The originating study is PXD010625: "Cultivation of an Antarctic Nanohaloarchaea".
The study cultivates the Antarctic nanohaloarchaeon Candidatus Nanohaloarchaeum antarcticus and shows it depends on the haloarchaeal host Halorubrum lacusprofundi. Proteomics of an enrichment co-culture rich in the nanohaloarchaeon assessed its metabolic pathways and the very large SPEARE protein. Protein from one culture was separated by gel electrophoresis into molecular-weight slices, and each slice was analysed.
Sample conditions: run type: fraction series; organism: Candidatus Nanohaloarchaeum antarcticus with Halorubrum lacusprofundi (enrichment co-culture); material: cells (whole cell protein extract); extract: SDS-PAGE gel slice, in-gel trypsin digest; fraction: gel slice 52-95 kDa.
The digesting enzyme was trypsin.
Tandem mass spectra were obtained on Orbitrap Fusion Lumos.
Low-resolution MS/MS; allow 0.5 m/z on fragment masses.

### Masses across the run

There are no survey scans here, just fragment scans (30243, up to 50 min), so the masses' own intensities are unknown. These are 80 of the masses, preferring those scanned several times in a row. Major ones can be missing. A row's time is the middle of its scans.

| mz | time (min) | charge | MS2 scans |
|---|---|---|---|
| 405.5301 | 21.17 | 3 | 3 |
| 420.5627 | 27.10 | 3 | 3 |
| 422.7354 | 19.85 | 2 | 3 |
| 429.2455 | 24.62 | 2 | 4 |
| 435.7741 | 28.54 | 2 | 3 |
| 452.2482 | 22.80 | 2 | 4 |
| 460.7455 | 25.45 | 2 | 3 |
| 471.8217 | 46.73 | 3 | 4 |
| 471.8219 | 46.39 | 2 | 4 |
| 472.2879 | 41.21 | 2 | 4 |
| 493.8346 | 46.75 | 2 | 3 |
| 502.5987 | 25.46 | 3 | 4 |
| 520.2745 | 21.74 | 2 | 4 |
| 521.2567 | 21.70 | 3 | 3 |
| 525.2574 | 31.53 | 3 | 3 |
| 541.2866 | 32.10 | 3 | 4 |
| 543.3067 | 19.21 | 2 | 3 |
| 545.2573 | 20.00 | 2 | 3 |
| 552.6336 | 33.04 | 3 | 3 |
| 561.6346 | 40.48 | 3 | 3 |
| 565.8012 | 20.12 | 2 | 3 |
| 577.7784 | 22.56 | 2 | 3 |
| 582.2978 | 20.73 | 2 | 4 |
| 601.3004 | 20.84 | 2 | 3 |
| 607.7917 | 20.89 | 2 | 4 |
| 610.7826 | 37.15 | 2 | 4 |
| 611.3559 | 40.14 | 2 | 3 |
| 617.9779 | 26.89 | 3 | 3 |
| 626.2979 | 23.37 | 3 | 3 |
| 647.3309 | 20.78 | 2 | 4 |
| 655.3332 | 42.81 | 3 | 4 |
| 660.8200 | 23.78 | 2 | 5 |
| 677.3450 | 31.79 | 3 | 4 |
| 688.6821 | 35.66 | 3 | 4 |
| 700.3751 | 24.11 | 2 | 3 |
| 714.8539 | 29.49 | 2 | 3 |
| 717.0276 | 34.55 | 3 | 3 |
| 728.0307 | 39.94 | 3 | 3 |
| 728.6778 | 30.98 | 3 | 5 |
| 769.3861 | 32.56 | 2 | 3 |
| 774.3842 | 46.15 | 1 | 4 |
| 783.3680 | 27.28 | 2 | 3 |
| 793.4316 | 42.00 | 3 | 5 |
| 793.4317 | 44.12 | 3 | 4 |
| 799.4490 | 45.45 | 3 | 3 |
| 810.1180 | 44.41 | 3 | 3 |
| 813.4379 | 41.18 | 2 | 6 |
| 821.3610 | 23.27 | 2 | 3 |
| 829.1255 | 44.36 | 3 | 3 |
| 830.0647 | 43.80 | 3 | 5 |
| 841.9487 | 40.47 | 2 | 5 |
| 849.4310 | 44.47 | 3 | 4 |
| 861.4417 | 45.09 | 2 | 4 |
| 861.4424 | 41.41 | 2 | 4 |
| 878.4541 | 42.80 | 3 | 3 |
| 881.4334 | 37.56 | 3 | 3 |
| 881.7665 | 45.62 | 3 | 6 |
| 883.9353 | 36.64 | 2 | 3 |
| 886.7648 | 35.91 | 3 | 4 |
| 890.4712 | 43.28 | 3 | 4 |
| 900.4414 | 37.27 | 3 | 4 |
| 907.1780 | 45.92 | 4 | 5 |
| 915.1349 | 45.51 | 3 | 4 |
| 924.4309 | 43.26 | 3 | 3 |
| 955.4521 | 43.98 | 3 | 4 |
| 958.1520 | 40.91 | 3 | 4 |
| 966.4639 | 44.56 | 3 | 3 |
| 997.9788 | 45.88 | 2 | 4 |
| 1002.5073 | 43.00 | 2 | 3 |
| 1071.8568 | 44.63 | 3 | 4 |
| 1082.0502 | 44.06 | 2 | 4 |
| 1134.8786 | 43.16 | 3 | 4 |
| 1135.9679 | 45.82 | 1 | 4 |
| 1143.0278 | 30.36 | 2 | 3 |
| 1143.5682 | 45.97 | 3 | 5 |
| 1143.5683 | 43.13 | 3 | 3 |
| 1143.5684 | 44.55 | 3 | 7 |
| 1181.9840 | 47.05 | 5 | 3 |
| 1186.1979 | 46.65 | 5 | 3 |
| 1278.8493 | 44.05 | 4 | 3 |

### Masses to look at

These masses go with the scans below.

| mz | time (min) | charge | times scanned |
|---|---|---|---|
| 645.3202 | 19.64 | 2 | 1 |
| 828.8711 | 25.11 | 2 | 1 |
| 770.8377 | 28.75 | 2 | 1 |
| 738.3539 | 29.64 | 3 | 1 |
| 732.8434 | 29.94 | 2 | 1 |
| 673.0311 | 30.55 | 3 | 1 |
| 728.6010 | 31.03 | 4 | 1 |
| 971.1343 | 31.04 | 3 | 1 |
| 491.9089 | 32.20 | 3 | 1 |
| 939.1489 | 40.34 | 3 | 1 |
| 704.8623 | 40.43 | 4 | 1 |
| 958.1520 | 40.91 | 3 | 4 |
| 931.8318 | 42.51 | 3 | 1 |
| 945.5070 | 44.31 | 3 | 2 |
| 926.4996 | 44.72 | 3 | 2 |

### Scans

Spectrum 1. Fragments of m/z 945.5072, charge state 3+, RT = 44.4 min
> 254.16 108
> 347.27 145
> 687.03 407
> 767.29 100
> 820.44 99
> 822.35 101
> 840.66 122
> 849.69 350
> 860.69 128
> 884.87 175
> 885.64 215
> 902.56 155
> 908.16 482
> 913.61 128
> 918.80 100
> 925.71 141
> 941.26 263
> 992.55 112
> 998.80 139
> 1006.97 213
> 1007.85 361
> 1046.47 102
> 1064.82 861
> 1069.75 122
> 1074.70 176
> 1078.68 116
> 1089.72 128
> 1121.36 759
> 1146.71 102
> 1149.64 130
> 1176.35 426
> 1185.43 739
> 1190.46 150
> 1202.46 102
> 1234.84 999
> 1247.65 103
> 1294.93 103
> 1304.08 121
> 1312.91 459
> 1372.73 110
Sequence: LPGVVQLDMLAPLDLLDERGLGD[+57.0215]ATR - doubtful, 30%; or LPGVVQLDMLAPLDLLD[+57.0215]ERGLGDATR - doubtful, 20%; or LPGVVQLDMLAPLDLLDE[+57.0215]RGLGDATR - doubtful, 20%; or something else - doubtful, 30%
Peaks accounted for (best match):
m/z 347.27: y(3)
m/z 902.56: y(8)
m/z 1146.71: y(10)
m/z 1372.73: y(12)
m/z 687.03: y(12) 2+
m/z 849.69: y(15) 2+
m/z 884.87: y(16) 2+
m/z 1006.97: y(18) 2+
m/z 1064.82: y(19) 2+
m/z 1121.36: y(20) 2+
m/z 1185.43: y(21) 2+
m/z 1312.91: y(24) 2+
m/z 908.16: y(25) 3+
m/z 822.35: b(8)
m/z 840.66: y(15)-H2O 2+
m/z 1176.35: y(21)-H2O 2+
m/z 1149.64: b(22)-H2O 2+
m/z 1234.84: b(12) or y(22) 2+

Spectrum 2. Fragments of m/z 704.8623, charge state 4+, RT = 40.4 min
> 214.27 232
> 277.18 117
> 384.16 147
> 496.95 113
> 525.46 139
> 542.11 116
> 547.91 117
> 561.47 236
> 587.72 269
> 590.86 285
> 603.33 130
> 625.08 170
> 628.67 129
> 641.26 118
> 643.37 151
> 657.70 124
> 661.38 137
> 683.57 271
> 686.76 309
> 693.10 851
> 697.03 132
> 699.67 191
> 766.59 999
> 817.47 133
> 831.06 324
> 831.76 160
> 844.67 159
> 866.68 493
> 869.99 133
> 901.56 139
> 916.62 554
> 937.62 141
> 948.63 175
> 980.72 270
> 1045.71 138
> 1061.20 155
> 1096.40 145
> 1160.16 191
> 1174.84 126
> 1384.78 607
Sequence: NVVALGAAC[+57.0215]EVAEFPIENLDSALEKR selected as M+1 - fairly confident, 90%
Peaks accounted for:
m/z 1045.71: y(9)
m/z 1174.84: y(10)
m/z 587.72: y(10) 2+
m/z 1384.78: y(12)
m/z 693.10: y(12) 2+
m/z 766.59: y(13) 2+
m/z 831.06: y(14) 2+
m/z 866.68: y(15) 2+
m/z 980.72: y(17) 2+
m/z 1096.40: y(19) 2+
m/z 1160.16: y(21) 2+
m/z 214.27: b(2)
m/z 384.16: b(4)

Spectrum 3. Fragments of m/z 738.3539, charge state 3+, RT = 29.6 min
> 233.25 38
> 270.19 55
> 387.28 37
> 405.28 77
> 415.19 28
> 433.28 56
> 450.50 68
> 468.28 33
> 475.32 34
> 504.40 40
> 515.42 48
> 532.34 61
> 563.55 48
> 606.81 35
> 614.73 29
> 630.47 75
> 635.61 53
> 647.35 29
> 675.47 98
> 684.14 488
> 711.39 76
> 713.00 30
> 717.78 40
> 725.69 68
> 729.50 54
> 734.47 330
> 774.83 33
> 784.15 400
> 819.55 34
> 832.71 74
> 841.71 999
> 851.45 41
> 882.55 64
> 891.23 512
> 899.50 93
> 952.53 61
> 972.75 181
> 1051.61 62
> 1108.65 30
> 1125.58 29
Sequence: DGPYVDVTPGSPEPGDDALRR - confident, 99%
Peaks accounted for:
m/z 515.42: y(4)
m/z 630.47: y(5)
m/z 899.50: y(8)
m/z 1125.58: y(10)
m/z 563.55: y(10) 2+
m/z 606.81: y(11) 2+
m/z 635.61: y(12) 2+
m/z 684.14: y(13) 2+
m/z 734.47: y(14) 2+
m/z 784.15: y(15) 2+
m/z 841.71: y(16) 2+
m/z 891.23: y(17) 2+
m/z 972.75: y(18) 2+
m/z 270.19: b(3)
m/z 433.28: b(4)
m/z 532.34: b(5)
m/z 647.35: b(6)
m/z 1108.65: y(10)-NH3
m/z 415.19: b(4)-H2O

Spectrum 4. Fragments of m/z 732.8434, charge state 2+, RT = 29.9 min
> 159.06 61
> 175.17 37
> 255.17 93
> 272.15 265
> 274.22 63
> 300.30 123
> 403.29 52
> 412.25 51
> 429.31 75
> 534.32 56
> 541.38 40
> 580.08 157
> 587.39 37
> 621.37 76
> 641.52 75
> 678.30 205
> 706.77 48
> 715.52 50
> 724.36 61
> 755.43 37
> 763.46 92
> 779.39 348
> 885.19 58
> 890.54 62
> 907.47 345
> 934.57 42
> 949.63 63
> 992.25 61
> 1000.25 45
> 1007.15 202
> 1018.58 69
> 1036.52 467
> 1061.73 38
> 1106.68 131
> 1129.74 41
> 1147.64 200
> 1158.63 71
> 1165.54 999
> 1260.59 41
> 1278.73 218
Sequence: WLEEQTGSMEVR - fairly confident, 85%; or WIEEQTGSMEVR - doubtful, 15%
Peaks accounted for (best match):
m/z 175.17: y(1)
m/z 274.22: y(2)
m/z 403.29: y(3)
m/z 534.32: y(4)
m/z 621.37: y(5)
m/z 678.30: y(6)
m/z 779.39: y(7)
m/z 907.47: y(8)
m/z 1036.52: y(9)
m/z 1165.54: y(10)
m/z 1278.73: y(11)
m/z 300.30: b(2)
m/z 429.31: b(3)
m/z 890.54: y(8)-NH3
m/z 1018.58: y(9)-H2O
m/z 1147.64: y(10)-H2O
m/z 1260.59: y(11)-H2O
m/z 412.25: b(3)-NH3
m/z 272.15: a(2)

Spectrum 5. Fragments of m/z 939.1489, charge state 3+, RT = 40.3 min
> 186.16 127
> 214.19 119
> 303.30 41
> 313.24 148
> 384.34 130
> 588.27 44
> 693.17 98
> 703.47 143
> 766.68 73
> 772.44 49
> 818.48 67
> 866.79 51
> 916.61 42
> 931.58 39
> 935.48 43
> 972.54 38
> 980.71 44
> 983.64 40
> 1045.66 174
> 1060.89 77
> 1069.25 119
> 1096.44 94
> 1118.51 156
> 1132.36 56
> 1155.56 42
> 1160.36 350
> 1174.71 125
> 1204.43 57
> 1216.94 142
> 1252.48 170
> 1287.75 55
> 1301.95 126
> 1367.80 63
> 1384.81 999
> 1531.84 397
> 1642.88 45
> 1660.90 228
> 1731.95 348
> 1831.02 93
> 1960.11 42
Sequence: NVVALGAAC[+57.0215]EVAEFPIENLDSALEKR - confident, 99%
Peaks accounted for:
m/z 303.30: y(2)
m/z 703.47: y(6)
m/z 818.48: y(7)
m/z 931.58: y(8)
m/z 1045.66: y(9)
m/z 1174.71: y(10)
m/z 1287.75: y(11)
m/z 1384.81: y(12)
m/z 693.17: y(12) 2+
m/z 1531.84: y(13)
m/z 766.68: y(13) 2+
m/z 1660.90: y(14)
m/z 1731.95: y(15)
m/z 866.79: y(15) 2+
m/z 1831.02: y(16)
m/z 1960.11: y(17)
m/z 980.71: y(17) 2+
m/z 1060.89: y(18) 2+
m/z 1096.44: y(19) 2+
m/z 1160.36: y(21) 2+
m/z 1216.94: y(22) 2+
m/z 1252.48: y(23) 2+
m/z 1301.95: y(24) 2+
m/z 214.19: b(2)
m/z 313.24: b(3)
m/z 384.34: b(4)
m/z 1155.56: b(12)
m/z 1367.80: y(12)-NH3
m/z 1642.88: y(14)-H2O
m/z 186.16: a(2)

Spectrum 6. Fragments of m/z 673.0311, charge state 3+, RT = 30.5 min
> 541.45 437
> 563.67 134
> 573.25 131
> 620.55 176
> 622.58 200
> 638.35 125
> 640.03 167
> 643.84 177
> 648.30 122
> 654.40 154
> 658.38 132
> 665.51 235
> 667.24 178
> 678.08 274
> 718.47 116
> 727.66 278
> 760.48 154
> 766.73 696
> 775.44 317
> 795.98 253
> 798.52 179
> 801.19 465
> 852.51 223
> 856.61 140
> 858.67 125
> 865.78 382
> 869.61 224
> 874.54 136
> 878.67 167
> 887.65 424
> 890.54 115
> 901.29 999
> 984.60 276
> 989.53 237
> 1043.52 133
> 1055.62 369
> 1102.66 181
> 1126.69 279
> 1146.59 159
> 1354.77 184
Sequence: SKAEFVDLAADAEKPAVVR selected as M+1 - confident, 99%
Peaks accounted for:
m/z 541.45: y(5)
m/z 798.52: y(7)
m/z 869.61: y(8)
m/z 984.60: y(9)
m/z 1055.62: y(10)
m/z 1126.69: y(11)
m/z 620.55: y(12) 2+
m/z 1354.77: y(13)
m/z 678.08: y(13) 2+
m/z 727.66: y(14) 2+
m/z 801.19: y(15) 2+
m/z 865.78: y(16) 2+
m/z 901.29: y(17) 2+
m/z 643.84: y(18) 3+
m/z 890.54: b(8)
m/z 852.51: y(8)-NH3
m/z 718.47: y(14)-H2O 2+
m/z 856.61: y(16)-H2O 2+
m/z 760.48: b(7)-NH3
m/z 665.51: b(13)-H2O 2+

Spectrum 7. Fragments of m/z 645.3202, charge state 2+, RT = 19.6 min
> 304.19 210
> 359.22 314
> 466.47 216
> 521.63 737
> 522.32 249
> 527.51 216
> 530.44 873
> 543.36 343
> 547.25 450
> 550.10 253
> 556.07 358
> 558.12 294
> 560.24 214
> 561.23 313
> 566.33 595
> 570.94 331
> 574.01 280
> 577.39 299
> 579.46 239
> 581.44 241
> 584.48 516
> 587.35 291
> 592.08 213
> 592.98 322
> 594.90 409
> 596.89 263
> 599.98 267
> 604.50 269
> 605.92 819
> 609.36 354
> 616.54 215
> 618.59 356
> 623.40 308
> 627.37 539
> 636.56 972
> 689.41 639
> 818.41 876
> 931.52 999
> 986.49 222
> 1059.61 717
Sequence: TEQLEKQEER - confident, 99%
Peaks accounted for:
m/z 304.19: y(2)
m/z 561.23: y(4)
m/z 689.41: y(5)
m/z 818.41: y(6)
m/z 931.52: y(7)
m/z 466.47: y(7) 2+
m/z 1059.61: y(8)
m/z 530.44: y(8) 2+
m/z 594.90: y(9) 2+
m/z 359.22: b(3)
m/z 986.49: b(8)
m/z 636.56: parent-H2O 2+

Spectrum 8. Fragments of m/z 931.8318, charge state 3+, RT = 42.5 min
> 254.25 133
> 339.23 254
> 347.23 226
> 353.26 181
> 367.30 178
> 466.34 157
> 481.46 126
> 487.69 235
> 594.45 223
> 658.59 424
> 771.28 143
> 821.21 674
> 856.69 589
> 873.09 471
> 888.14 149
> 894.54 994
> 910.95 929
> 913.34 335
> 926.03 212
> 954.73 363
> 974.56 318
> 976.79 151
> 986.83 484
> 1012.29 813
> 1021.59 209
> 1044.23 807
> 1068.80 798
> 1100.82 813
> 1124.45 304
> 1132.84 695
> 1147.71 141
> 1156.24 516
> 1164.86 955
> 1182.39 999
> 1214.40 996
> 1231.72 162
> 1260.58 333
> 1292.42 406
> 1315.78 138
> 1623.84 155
Sequence: LPGVVQLDM[+15.9949]LAPLDLLDERGLGDATR - fairly confident, 90%
Peaks accounted for:
m/z 347.23: y(3)
m/z 974.56: y(9)
m/z 487.69: y(9) 2+
m/z 1315.78: y(12)
m/z 821.21: y(15) 2+
m/z 856.69: y(16) 2+
m/z 913.34: y(17) 2+
m/z 986.83: y(18) 2+
m/z 1044.23: y(19) 2+
m/z 1100.82: y(20) 2+
m/z 1164.86: y(21) 2+
m/z 1214.40: y(22) 2+
m/z 1292.42: y(24) 2+
m/z 894.54: y(25) 3+
m/z 367.30: b(4)
m/z 466.34: b(5)
m/z 594.45: b(6)
m/z 910.95: b(17) 2+
m/z 1623.84: y(15)-NH3
m/z 339.23: a(4)
m/z 926.03: parent-H2O 3+

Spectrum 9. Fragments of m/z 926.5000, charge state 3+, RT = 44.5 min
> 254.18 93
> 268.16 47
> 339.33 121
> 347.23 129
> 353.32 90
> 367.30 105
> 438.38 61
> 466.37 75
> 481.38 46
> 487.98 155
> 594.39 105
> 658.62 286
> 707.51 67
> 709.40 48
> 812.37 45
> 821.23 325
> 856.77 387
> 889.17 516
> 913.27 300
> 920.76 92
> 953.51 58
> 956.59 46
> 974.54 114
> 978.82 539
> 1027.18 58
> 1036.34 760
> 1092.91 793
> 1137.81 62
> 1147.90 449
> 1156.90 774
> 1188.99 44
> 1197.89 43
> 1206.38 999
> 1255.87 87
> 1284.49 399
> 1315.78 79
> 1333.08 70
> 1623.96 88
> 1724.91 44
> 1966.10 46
Relative to scan 8, the neutral mass is about 16.00 Da lighter. Recurring here: scan 8's b(5), b(6), y(3), y(9), y(9) 2+, y(12), y(15) 2+ and y(17) 2+. Shifted by that mass, divided by the ion's charge: scan 8's y(18) 2+ to 978.82, y(19) 2+ to 1036.34, y(20) 2+ to 1092.91, y(21) 2+ to 1156.90, y(22) 2+ to 1206.38.
Sequence: LPGVVQLDMLAPLDLLDERGLGDATR - confident, 99%
Peaks accounted for:
m/z 347.23: y(3)
m/z 974.54: y(9)
m/z 487.98: y(9) 2+
m/z 1315.78: y(12)
m/z 658.62: y(12) 2+
m/z 821.23: y(15) 2+
m/z 913.27: y(17) 2+
m/z 978.82: y(18) 2+
m/z 1036.34: y(19) 2+
m/z 1092.91: y(20) 2+
m/z 1156.90: y(21) 2+
m/z 1206.38: y(22) 2+
m/z 1255.87: y(23) 2+
m/z 1284.49: y(24) 2+
m/z 1333.08: y(25) 2+
m/z 889.17: y(25) 3+
m/z 268.16: b(3)
m/z 367.30: b(4)
m/z 466.37: b(5)
m/z 594.39: b(6)
m/z 707.51: b(7)
m/z 953.51: b(9)
m/z 1137.81: b(11)
m/z 956.59: y(9)-H2O
m/z 1623.96: y(15)-NH3
m/z 1027.18: y(19)-H2O 2+
m/z 339.33: a(4)
m/z 438.38: a(5)
m/z 856.77: y(16) 2+ or y(24) 3+
m/z 920.76: parent-H2O 3+

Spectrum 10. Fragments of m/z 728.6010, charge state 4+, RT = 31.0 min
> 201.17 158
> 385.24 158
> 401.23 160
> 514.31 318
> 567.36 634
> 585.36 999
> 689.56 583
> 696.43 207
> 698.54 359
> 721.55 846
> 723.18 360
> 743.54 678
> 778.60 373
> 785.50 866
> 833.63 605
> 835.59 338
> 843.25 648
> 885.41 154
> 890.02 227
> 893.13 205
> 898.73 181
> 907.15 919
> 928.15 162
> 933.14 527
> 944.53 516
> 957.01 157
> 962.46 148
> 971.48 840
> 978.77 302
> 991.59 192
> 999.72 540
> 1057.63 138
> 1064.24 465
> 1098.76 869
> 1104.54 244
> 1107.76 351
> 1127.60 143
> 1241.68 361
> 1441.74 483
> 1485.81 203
Sequence: AFRADEPTTDHPFPTEQGESIALREP - confident, 99%
Peaks accounted for:
m/z 401.23: y(3)
m/z 514.31: y(4)
m/z 585.36: y(5)
m/z 698.54: y(6)
m/z 785.50: y(7)
m/z 1104.54: b(10)
m/z 1241.68: b(11)
m/z 1485.81: b(13)
m/z 743.54: b(13) 2+
m/z 907.15: b(16) 2+
m/z 999.72: b(18) 2+
m/z 1064.24: b(19) 2+
m/z 1107.76: b(20) 2+
m/z 890.02: b(24) 3+
m/z 933.14: b(25) 3+
m/z 567.36: y(5)-H2O
m/z 385.24: b(7)-H2O 2+
m/z 833.63: b(15)-H2O 2+
m/z 1098.76: b(20)-H2O 2+
m/z 201.17: b(2)-H2O or y(3) 2+
m/z 898.73: y(24) 3+ or b(16)-NH3 2+

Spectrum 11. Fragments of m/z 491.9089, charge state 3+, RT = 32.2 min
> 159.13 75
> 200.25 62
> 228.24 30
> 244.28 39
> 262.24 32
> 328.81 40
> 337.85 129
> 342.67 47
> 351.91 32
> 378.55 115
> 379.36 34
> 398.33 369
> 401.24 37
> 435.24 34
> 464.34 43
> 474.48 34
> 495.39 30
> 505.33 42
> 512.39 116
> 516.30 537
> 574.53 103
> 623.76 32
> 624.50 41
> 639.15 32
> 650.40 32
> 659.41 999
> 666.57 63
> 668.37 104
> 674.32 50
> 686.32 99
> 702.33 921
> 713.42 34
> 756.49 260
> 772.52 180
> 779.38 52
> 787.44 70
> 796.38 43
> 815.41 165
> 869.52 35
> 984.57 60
Sequence: REDDWIFNPGPK - confident, 99%
Peaks accounted for:
m/z 244.28: y(2)
m/z 398.33: y(4)
m/z 512.39: y(5)
m/z 772.52: y(7)
m/z 401.24: b(3)
m/z 516.30: b(4)
m/z 702.33: b(5)
m/z 351.91: b(5) 2+
m/z 815.41: b(6)
m/z 495.39: y(5)-NH3
m/z 378.55: y(7)-NH3 2+
m/z 650.40: y(11)-H2O 2+
m/z 674.32: a(5)
m/z 659.41: y(6) or y(11) 2+
m/z 159.13: imm(W)

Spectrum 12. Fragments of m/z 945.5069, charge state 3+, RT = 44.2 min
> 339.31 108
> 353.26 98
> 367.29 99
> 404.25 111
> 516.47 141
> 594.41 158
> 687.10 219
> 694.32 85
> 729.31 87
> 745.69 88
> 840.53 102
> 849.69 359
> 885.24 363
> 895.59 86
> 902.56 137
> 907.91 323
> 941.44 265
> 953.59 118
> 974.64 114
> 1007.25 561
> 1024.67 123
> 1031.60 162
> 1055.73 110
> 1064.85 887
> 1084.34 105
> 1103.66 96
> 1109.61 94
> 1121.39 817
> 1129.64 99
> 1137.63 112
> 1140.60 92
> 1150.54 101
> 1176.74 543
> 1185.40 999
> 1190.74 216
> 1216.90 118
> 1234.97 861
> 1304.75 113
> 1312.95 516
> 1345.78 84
Sequence: LPGVVQLDMLAPLDLLDERGLGD[+57.0215]ATR - doubtful, 35%; or LPGVVQLDMLAPLDLLDE[+57.0215]RGLGDATR - doubtful, 30%; or something else - doubtful, 35%
Peaks accounted for (best match):
m/z 902.56: y(8)
m/z 1031.60: y(9)
m/z 516.47: y(9) 2+
m/z 687.10: y(12) 2+
m/z 849.69: y(15) 2+
m/z 885.24: y(16) 2+
m/z 941.44: y(17) 2+
m/z 1007.25: y(18) 2+
m/z 1064.85: y(19) 2+
m/z 1121.39: y(20) 2+
m/z 1185.40: y(21) 2+
m/z 1234.97: y(22) 2+
m/z 1312.95: y(24) 2+
m/z 907.91: y(25) 3+
m/z 367.29: b(4)
m/z 594.41: b(6)
m/z 953.59: b(9)
m/z 1137.63: b(11)
m/z 840.53: y(15)-H2O 2+
m/z 1055.73: y(19)-H2O 2+
m/z 339.31: a(4)

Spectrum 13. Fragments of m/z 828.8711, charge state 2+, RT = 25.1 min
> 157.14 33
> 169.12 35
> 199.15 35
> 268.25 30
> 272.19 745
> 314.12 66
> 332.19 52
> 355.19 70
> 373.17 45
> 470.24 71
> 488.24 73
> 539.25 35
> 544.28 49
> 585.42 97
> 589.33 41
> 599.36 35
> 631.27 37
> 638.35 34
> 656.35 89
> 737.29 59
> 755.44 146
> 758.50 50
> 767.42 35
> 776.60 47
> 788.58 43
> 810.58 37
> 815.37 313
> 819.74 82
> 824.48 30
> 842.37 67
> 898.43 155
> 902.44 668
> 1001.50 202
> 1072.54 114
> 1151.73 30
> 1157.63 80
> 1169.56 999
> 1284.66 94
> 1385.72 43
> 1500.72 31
Sequence: GVDTDPAVSPESDDPR - confident, 99%
Peaks accounted for:
m/z 589.33: y(5)
m/z 815.37: y(7)
m/z 902.44: y(8)
m/z 1001.50: y(9)
m/z 1072.54: y(10)
m/z 1169.56: y(11)
m/z 1284.66: y(12)
m/z 1500.72: y(14)
m/z 373.17: b(4)
m/z 488.24: b(5)
m/z 656.35: b(7)
m/z 755.44: b(8)
m/z 842.37: b(9)
m/z 1151.73: y(11)-H2O
m/z 355.19: b(4)-H2O
m/z 470.24: b(5)-H2O
m/z 638.35: b(7)-H2O
m/z 737.29: b(8)-H2O
m/z 824.48: b(9)-H2O
m/z 272.19: y(2) or b(3)
m/z 585.42: b(6) or y(11) 2+
m/z 819.74: parent-H2O 2+

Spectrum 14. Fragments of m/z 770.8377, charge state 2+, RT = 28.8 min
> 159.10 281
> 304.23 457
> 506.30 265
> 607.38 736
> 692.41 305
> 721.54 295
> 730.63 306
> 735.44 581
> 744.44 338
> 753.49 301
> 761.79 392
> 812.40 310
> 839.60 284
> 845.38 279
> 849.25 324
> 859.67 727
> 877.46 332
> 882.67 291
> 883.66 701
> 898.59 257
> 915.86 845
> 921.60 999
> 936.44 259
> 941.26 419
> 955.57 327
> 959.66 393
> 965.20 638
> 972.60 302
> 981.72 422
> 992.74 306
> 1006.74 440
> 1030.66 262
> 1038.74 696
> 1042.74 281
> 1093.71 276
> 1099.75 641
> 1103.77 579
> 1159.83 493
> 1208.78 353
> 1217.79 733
Sequence: not identified

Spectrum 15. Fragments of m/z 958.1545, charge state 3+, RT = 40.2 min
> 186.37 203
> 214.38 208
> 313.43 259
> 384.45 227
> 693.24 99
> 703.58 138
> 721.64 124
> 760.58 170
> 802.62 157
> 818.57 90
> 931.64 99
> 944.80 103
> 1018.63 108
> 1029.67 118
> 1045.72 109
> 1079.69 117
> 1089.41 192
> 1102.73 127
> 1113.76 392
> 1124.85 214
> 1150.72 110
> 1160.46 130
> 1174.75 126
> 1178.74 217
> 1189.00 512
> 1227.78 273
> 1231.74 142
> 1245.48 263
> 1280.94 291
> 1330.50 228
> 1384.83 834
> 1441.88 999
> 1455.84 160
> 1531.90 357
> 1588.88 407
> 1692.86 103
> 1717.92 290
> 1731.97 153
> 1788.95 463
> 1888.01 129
Sequence: unassigned

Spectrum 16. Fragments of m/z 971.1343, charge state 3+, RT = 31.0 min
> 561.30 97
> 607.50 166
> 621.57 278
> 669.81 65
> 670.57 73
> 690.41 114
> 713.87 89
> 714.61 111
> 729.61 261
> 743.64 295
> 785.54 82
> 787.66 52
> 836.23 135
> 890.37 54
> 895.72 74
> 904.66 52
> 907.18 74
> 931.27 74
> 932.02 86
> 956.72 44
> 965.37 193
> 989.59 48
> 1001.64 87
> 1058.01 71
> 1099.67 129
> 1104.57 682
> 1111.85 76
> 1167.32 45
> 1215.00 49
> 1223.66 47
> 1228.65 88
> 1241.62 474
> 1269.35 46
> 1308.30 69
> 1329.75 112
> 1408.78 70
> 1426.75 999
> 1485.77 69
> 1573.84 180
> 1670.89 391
Same neutral mass as scan 10, in a different charge state and at about the same time. Shared peaks include that scan's b(10), b(11), b(13), b(13) 2+, b(16) 2+ and y(7).
Sequence: AFRADEPTTDHPFPTEQGESIALREP - confident, 99%
Peaks accounted for:
m/z 785.54: y(7)
m/z 1099.67: y(10)
m/z 1228.65: y(11)
m/z 1329.75: y(12)
m/z 1426.75: y(13)
m/z 713.87: y(13) 2+
m/z 1573.84: y(14)
m/z 787.66: y(14) 2+
m/z 1670.89: y(15)
m/z 836.23: y(15) 2+
m/z 904.66: y(16) 2+
m/z 1111.85: y(20) 2+
m/z 1269.35: y(23) 2+
m/z 561.30: b(5)
m/z 690.41: b(6)
m/z 989.59: b(9)
m/z 1104.57: b(10)
m/z 1241.62: b(11)
m/z 621.57: b(11) 2+
m/z 1485.77: b(13)
m/z 743.64: b(13) 2+
m/z 907.18: b(16) 2+
m/z 1408.78: y(13)-H2O
m/z 895.72: y(16)-H2O 2+
m/z 1167.32: y(21)-H2O 2+
m/z 1223.66: b(11)-H2O
m/z 965.37: parent-H2O 3+

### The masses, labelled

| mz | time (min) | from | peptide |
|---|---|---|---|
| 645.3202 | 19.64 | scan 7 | TEQLEKQEER |
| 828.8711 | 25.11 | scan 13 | GVDTDPAVSPESDDPR |
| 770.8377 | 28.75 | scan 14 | not assigned |
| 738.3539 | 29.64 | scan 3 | DGPYVDVTPGSPEPGDDALRR |
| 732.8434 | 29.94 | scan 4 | WLEEQTGSMEVR |
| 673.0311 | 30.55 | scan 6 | SKAEFVDLAADAEKPAVVR selected as M+1 |
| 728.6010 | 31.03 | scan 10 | AFRADEPTTDHPFPTEQGESIALREP |
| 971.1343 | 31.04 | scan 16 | AFRADEPTTDHPFPTEQGESIALREP |
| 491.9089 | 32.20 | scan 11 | REDDWIFNPGPK |
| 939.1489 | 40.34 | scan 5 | NVVALGAAC[+57.0215]EVAEFPIENLDSALEKR |
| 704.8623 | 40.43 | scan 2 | NVVALGAAC[+57.0215]EVAEFPIENLDSALEKR selected as M+1 |
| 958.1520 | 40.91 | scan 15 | not assigned |
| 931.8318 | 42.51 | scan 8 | LPGVVQLDM[+15.9949]LAPLDLLDERGLGDATR |
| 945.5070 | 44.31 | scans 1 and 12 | LPGVVQLDMLAPLDLLDERGLGD[+57.0215]ATR (only a guess) |
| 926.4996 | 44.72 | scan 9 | LPGVVQLDMLAPLDLLDERGLGDATR |